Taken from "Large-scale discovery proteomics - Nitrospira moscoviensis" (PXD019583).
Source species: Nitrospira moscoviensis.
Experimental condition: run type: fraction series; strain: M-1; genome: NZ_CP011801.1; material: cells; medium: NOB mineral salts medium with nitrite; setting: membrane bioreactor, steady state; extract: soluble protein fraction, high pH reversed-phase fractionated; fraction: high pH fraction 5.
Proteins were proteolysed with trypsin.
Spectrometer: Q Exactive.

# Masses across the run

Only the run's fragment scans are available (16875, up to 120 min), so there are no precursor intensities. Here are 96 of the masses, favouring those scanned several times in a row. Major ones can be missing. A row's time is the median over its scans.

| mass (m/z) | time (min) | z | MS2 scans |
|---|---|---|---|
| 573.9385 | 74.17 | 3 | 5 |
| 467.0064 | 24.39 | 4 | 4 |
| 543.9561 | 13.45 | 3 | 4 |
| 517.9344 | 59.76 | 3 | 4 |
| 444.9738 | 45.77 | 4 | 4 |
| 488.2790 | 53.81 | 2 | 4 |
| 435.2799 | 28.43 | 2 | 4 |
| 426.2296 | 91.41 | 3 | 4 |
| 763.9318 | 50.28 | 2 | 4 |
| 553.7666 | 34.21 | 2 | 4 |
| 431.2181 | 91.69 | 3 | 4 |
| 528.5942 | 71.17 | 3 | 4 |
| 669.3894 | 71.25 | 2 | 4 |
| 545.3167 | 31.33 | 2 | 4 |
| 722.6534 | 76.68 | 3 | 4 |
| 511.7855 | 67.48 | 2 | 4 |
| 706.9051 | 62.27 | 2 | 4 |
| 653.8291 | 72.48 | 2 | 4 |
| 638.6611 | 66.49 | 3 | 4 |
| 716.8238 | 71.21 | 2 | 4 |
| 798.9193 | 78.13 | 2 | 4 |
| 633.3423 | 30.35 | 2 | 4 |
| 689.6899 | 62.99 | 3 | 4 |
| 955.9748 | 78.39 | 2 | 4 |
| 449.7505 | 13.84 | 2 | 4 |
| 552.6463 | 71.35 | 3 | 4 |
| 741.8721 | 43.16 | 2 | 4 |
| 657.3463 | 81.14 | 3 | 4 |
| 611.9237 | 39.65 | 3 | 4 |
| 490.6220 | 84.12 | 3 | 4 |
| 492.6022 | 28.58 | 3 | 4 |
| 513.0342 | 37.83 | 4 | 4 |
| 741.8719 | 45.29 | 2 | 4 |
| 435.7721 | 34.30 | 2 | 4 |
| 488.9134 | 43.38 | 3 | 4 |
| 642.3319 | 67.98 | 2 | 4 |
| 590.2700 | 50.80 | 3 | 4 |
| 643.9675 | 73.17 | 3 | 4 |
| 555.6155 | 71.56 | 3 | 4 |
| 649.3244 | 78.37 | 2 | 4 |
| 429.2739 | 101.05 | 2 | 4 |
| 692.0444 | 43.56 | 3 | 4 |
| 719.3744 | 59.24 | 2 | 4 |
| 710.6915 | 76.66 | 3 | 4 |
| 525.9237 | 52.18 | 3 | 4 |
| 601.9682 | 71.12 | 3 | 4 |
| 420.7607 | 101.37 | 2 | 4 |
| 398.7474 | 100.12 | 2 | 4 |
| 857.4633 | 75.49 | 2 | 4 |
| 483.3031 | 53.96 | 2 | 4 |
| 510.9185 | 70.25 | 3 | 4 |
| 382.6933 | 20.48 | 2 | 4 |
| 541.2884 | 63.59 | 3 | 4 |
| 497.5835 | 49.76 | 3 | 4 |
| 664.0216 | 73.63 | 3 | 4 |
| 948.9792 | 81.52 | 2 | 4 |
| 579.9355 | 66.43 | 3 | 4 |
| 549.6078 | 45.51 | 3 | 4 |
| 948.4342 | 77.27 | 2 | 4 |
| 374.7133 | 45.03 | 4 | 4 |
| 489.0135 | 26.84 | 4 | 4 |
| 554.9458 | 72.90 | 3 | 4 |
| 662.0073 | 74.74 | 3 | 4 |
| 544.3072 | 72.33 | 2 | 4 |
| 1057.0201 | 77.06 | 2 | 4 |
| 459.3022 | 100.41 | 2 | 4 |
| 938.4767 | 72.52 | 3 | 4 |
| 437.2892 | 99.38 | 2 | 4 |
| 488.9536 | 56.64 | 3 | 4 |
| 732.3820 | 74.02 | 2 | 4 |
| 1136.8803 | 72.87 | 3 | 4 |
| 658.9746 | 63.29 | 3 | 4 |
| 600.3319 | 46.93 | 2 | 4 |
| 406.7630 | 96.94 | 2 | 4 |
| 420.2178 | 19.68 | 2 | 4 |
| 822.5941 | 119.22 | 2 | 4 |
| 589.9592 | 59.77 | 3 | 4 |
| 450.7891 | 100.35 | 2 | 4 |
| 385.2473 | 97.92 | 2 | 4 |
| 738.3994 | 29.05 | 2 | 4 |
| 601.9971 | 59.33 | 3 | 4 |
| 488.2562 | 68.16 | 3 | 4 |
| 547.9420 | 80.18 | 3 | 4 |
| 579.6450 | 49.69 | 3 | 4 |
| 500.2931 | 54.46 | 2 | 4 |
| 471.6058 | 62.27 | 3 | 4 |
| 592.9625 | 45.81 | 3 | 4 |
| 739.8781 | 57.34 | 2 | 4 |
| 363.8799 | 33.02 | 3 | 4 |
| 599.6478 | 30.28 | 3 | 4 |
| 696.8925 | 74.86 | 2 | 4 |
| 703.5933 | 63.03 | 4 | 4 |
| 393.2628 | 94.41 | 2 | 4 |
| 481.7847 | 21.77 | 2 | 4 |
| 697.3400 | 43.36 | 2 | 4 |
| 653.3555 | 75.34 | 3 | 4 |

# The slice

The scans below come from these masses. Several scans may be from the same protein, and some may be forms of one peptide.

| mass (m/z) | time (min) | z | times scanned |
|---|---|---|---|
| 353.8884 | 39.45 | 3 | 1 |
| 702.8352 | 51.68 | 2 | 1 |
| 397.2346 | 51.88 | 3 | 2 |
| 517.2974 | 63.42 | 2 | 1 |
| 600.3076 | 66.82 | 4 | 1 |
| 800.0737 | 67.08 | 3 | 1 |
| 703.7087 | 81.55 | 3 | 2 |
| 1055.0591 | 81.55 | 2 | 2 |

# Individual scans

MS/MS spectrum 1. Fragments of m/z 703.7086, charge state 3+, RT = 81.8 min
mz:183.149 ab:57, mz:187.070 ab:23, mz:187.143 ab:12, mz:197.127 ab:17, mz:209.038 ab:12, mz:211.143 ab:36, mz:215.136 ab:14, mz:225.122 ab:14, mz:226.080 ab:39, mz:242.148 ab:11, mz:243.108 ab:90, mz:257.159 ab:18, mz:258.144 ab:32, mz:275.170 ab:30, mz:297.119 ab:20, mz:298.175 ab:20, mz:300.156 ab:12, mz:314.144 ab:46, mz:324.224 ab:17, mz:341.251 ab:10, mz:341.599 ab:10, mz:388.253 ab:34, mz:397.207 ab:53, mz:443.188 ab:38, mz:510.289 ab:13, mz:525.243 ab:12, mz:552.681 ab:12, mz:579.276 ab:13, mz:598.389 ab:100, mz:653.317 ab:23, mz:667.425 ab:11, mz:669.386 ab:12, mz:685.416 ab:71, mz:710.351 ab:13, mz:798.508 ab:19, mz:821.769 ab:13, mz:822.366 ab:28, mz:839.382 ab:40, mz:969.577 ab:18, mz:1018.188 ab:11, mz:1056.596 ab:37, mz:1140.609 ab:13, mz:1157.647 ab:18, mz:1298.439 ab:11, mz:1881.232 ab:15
Likeliest peptide: NQAEPIGEITSGNLSPLLQK
Est. probability: 0.99
Annotation: 598.389 [y5], 243.108 [b2], 685.416 [y6], 183.149 [int(PI-CO)], 397.207 [int(EPIG)], 314.144 [b3], 839.382 [b8], 226.080 [b2-NH3], 443.188 [b4], 1056.596 [y10], 211.143 [int(PI)], 388.253 [y3], 258.144 [y2-NH3], 275.170 [y2], 822.366 [b8-NH3], 187.070 [int(GE)], 653.317 [b6], 297.119 [b3-NH3], 298.175 [int(LSP)], 798.508 [y7], 969.577 [y9], 257.159 [y2-H2O], 1157.647 [y11], 197.127 [int(IT-H2O)], 324.224 [int(PLL)], 215.136 [int(IT)], 710.351 [b7], 510.289 [int(PIGEI)], 1140.609 [y11-NH3], 187.143 [int(IT-CO)], 300.156 [int(IGE)], 242.148 [int(LQ)]

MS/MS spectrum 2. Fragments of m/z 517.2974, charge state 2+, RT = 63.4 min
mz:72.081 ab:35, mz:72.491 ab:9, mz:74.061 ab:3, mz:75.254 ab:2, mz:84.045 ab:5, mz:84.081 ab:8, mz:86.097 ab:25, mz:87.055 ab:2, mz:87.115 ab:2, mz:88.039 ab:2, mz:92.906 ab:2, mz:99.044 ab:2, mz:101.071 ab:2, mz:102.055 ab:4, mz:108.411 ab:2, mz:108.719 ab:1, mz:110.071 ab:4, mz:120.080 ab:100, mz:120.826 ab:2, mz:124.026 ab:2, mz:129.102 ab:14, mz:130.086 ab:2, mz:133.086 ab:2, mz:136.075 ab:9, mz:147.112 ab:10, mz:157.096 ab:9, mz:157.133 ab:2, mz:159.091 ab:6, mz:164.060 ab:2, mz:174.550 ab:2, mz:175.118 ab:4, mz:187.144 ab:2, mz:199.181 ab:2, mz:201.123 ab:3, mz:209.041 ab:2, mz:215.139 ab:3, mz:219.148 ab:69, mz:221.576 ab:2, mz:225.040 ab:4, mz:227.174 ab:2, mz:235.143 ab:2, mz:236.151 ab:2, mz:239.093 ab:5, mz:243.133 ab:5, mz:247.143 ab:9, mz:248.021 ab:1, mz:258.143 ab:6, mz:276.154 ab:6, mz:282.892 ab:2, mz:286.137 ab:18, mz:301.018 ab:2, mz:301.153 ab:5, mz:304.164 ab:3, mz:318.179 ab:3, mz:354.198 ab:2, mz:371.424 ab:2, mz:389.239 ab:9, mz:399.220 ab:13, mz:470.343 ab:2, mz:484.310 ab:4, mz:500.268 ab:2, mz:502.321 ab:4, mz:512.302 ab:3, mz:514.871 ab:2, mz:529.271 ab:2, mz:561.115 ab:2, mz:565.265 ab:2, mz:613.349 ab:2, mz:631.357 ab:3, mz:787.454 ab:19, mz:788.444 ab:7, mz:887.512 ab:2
Likeliest peptide: FVGVELLEK
Est. probability: 0.99
Annotation: 120.080 [imm(F)], 219.148 [a2], 72.081 [imm(V)], 86.097 [imm(L/I)], 787.454 [y7], 286.137 [int(GVE)], 129.102 [y1-H2O], 399.220 [int(GVEL)], 147.112 [y1], 389.239 [y3], 247.143 [b2], 157.096 [int(VG)], 84.081 [imm(K-NH3)], 276.154 [y2], 258.143 [y2-H2O], 243.133 [int(EL)], 84.045 [imm(E-H2O)], 102.055 [imm(E)], 484.310 [y4-H2O], 502.321 [y4], 631.357 [y5], 304.164 [b3], 215.139 [int(EL-CO)], 613.349 [y5-H2O], 227.174 [int(LL)], 130.086 [y1-NH3], 199.181 [int(LL-CO)]

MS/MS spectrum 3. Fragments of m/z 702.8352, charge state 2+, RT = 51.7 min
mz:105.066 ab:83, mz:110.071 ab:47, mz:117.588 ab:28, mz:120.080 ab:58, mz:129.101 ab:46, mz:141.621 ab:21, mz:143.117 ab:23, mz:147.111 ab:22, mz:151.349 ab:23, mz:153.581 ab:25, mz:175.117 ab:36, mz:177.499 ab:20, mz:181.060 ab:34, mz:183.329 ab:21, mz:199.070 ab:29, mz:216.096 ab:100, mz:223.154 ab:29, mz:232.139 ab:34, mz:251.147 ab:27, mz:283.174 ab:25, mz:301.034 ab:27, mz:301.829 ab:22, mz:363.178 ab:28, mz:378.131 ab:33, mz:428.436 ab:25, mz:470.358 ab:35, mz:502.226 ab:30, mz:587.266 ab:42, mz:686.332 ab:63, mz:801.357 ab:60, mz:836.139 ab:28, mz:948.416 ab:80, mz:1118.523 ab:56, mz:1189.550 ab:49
Likeliest peptide: SQAGLFDVSHMGR
Est. probability: 0.99
Annotation: 216.096 [b2], 948.416 [y8], 686.332 [y6], 801.357 [y7], 120.080 [imm(F)], 1118.523 [y10], 1189.550 [y11], 110.071 [imm(H)], 587.266 [y5], 175.117 [y1], 232.139 [y2], 199.070 [b2-NH3], 363.178 [y3]

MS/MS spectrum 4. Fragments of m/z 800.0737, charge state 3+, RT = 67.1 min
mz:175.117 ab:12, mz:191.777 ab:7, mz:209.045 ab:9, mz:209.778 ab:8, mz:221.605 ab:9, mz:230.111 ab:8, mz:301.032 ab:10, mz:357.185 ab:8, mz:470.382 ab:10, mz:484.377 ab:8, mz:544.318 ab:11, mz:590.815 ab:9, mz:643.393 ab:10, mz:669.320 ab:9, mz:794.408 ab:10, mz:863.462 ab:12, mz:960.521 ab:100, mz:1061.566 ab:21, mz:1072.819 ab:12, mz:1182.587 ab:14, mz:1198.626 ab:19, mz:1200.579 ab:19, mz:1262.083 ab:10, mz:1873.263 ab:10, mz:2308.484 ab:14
Likeliest peptide: KAEDEWITQVHTPGYVAALNR
Est. probability: 0.90
Annotation: 960.521 [y9], 1061.566 [y10], 1200.579 [b10], 1198.626 [y11], 1182.587 [b10-H2O], 175.117 [y1], 863.462 [y8], 544.318 [y5], 794.408 [prec-NH3(3+)], 643.393 [y6], 590.815 [y11-H2O(2+)], 669.320 [b11(2+)], 230.111 [int(TQ)]

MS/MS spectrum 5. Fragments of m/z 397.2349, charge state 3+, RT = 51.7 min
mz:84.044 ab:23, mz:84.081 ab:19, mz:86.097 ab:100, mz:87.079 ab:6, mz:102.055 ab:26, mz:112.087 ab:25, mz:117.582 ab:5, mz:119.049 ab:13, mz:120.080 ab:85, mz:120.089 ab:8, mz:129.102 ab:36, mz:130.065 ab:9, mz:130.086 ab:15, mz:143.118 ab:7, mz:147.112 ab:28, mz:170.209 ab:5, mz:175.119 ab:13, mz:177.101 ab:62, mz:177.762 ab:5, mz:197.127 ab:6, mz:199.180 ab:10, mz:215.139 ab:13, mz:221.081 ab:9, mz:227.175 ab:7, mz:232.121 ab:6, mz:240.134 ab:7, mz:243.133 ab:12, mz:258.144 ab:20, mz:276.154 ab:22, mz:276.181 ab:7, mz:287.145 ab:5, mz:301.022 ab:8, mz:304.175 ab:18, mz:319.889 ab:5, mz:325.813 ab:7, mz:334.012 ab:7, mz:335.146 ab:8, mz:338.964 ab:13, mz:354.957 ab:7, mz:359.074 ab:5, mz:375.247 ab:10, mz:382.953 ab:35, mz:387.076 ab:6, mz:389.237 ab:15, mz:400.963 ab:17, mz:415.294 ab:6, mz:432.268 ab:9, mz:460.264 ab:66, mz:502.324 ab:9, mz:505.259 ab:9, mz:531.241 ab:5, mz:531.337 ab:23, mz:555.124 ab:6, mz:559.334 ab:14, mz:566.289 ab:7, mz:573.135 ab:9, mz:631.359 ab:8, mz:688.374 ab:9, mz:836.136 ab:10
Relative to scan 2, the neutral mass is about 156.10 Da heavier. Recurring here: scan 2's y1, y2, y3, y4 and y5. Shifted by that mass: that scan's b3 to 460.264 (b4 here).
Likeliest peptide: RFVGVELLEK
Est. probability: 0.99
Annotation: 86.097 [imm(L/I)], 120.080 [imm(F)], 460.264 [b4], 129.102 [y1-H2O], 147.112 [y1], 102.055 [imm(E)], 112.087 [imm(R-NH3)], 84.044 [imm(E-H2O)], 531.337 [a5], 276.154 [y2], 258.144 [y2-H2O], 84.081 [imm(K-NH3)], 304.175 [b2], 389.237 [y3], 130.086 [y1-NH3], 559.334 [b5], 215.139 [int(EL-CO)], 243.133 [int(EL)], 375.247 [a3], 199.180 [int(LL-CO)], 688.374 [b6], 130.065 [y2-NH3(2+)], 432.268 [a4], 502.324 [y4], 631.359 [y5], 227.175 [int(LL)], 276.181 [a2]

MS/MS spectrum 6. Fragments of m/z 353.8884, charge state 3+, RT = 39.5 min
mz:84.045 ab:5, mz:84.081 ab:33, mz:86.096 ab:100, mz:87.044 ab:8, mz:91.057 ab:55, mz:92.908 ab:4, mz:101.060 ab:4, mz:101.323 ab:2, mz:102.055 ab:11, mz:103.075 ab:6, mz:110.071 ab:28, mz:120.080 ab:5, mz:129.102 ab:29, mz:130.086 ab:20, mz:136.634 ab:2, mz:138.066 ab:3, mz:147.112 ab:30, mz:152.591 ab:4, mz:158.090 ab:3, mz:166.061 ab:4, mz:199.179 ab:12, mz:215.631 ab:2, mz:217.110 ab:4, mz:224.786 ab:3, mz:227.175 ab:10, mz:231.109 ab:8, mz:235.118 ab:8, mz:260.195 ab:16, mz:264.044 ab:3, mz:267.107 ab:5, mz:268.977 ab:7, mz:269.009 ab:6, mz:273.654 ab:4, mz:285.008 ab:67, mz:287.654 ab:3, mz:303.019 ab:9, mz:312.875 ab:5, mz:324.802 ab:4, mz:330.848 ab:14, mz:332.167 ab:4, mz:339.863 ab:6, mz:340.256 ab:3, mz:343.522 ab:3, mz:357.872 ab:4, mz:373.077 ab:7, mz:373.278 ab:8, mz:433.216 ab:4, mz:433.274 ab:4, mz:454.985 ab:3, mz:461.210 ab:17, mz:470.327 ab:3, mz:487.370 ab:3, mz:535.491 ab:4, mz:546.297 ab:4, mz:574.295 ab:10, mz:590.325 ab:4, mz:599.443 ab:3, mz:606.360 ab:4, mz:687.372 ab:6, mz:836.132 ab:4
Likeliest peptide: PPHELILLK
Est. probability: 0.99
Annotation: 86.096 [imm(L/I)], 84.081 [imm(K-NH3)], 147.112 [y1], 129.102 [y1-H2O], 110.071 [imm(H)], 130.086 [y1-NH3], 461.210 [b4], 260.195 [y2], 102.055 [imm(E)], 574.295 [b5], 373.278 [y3], 231.109 [b4(2+)], 687.372 [b6], 84.045 [imm(E-H2O)], 332.167 [b3], 546.297 [a5], 433.274 [y7(2+)], 590.325 [int(PHELI)], 433.216 [a4], 599.443 [y5], 340.256 [int(LIL)], 287.654 [b5(2+)]

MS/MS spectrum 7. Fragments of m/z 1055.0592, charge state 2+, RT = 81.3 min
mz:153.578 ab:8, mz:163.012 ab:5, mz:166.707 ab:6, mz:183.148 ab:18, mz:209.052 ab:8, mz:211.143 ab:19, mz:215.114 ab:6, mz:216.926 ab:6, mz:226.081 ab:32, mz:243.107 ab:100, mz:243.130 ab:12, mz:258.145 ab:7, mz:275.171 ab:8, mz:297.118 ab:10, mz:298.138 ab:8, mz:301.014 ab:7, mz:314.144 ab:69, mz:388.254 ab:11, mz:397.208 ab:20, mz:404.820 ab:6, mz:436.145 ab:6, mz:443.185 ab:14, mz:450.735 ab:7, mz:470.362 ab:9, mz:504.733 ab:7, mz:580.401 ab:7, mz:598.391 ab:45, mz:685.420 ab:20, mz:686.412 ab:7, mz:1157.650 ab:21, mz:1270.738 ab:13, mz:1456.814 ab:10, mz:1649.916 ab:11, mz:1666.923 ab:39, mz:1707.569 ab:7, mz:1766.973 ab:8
The same neutral mass as scan 1, in a different charge state and at about the same time. Shared peaks include that scan's b2, b3, b4, y2, y3, y5, y6 and y11.
Likeliest peptide: NQAEPIGEITSGNLSPLLQK
Est. probability: 0.99
Annotation: 243.107 [b2], 314.144 [b3], 598.391 [y5], 1666.923 [y16], 226.081 [b2-NH3], 1157.650 [y11], 685.420 [y6], 397.208 [int(EPIG)], 211.143 [int(PI)], 183.148 [int(PI-CO)], 443.185 [b4], 1270.738 [y12], 1649.916 [y16-NH3], 388.254 [y3], 1456.814 [y14], 297.118 [b3-NH3], 298.138 [int(AEP)], 275.171 [y2], 258.145 [y2-NH3], 215.114 [a2]

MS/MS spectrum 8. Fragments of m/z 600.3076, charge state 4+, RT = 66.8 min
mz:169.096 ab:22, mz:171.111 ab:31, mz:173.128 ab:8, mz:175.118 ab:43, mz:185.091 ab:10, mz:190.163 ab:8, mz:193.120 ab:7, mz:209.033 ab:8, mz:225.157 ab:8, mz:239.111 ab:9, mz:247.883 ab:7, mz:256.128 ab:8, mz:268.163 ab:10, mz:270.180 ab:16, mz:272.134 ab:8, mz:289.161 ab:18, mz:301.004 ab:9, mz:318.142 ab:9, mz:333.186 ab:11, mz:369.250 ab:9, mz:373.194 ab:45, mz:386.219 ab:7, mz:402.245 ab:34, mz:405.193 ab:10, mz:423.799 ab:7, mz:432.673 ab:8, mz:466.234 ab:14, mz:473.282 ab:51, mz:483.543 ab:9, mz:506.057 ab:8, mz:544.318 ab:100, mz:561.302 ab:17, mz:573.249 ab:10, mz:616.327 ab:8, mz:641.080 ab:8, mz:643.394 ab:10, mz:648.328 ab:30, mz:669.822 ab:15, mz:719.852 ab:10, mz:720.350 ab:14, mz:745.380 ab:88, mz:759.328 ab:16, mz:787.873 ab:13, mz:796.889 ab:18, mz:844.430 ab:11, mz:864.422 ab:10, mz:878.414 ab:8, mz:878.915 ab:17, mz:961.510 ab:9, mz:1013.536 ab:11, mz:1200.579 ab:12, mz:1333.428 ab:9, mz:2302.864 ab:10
Same neutral mass as scan 4, at another charge and at about the same time. Shared peaks include that scan's b10, y1, y5 and y6.
Likeliest peptide: KAEDEWITQVHTPGYVAALNR
Est. probability: 0.99
Annotation: 544.318 [y5], 473.282 [y4], 175.118 [y1], 402.245 [y3], 796.889 [b14(2+)], 289.161 [y2], 878.915 [b15(2+) M+1], 759.328 [b6], 720.350 [b12(2+) M+1], 787.873 [b14-H2O(2+)], 1200.579 [b10], 719.852 [b12(2+)], 643.394 [y6], 573.249 [b5], 318.142 [int(PGY)], 256.128 [int(TPG)], 878.414 [b15(2+)], 272.134 [y2-NH3]
Probably mixed in: VAVVTDLSPAVPSVEASR/3 at m/z 599.66, with 171.111 [b2], 270.180 [b3], 333.186 [y3], 369.250 [b4], 648.328 [y6], 745.380 [y7]

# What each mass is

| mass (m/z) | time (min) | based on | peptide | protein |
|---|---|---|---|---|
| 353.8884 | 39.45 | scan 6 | PPHELILLK | nuoF |
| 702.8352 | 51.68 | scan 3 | SQAGLFDVSHMGR | gcvT |
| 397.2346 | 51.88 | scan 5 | RFVGVELLEK | gcvT |
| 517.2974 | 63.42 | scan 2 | FVGVELLEK | gcvT |
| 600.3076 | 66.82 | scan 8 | KAEDEWITQVHTPGYVAALNR | Histone deacetylase domain-containing protein (A0A0K2GGC5) |
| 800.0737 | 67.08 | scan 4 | KAEDEWITQVHTPGYVAALNR | Histone deacetylase domain-containing protein (A0A0K2GGC5) |
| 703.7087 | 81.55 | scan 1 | NQAEPIGEITSGNLSPLLQK | gcvT |
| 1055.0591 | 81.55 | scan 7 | NQAEPIGEITSGNLSPLLQK | gcvT |

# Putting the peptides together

- Scans 1, 2, 3, 5 and 7: 4 peptides of Aminomethyltransferase (gcvT, A0A0K2G6S5). These scans cover residues 41-53, 283-292 and 305-324 of its 367 residues.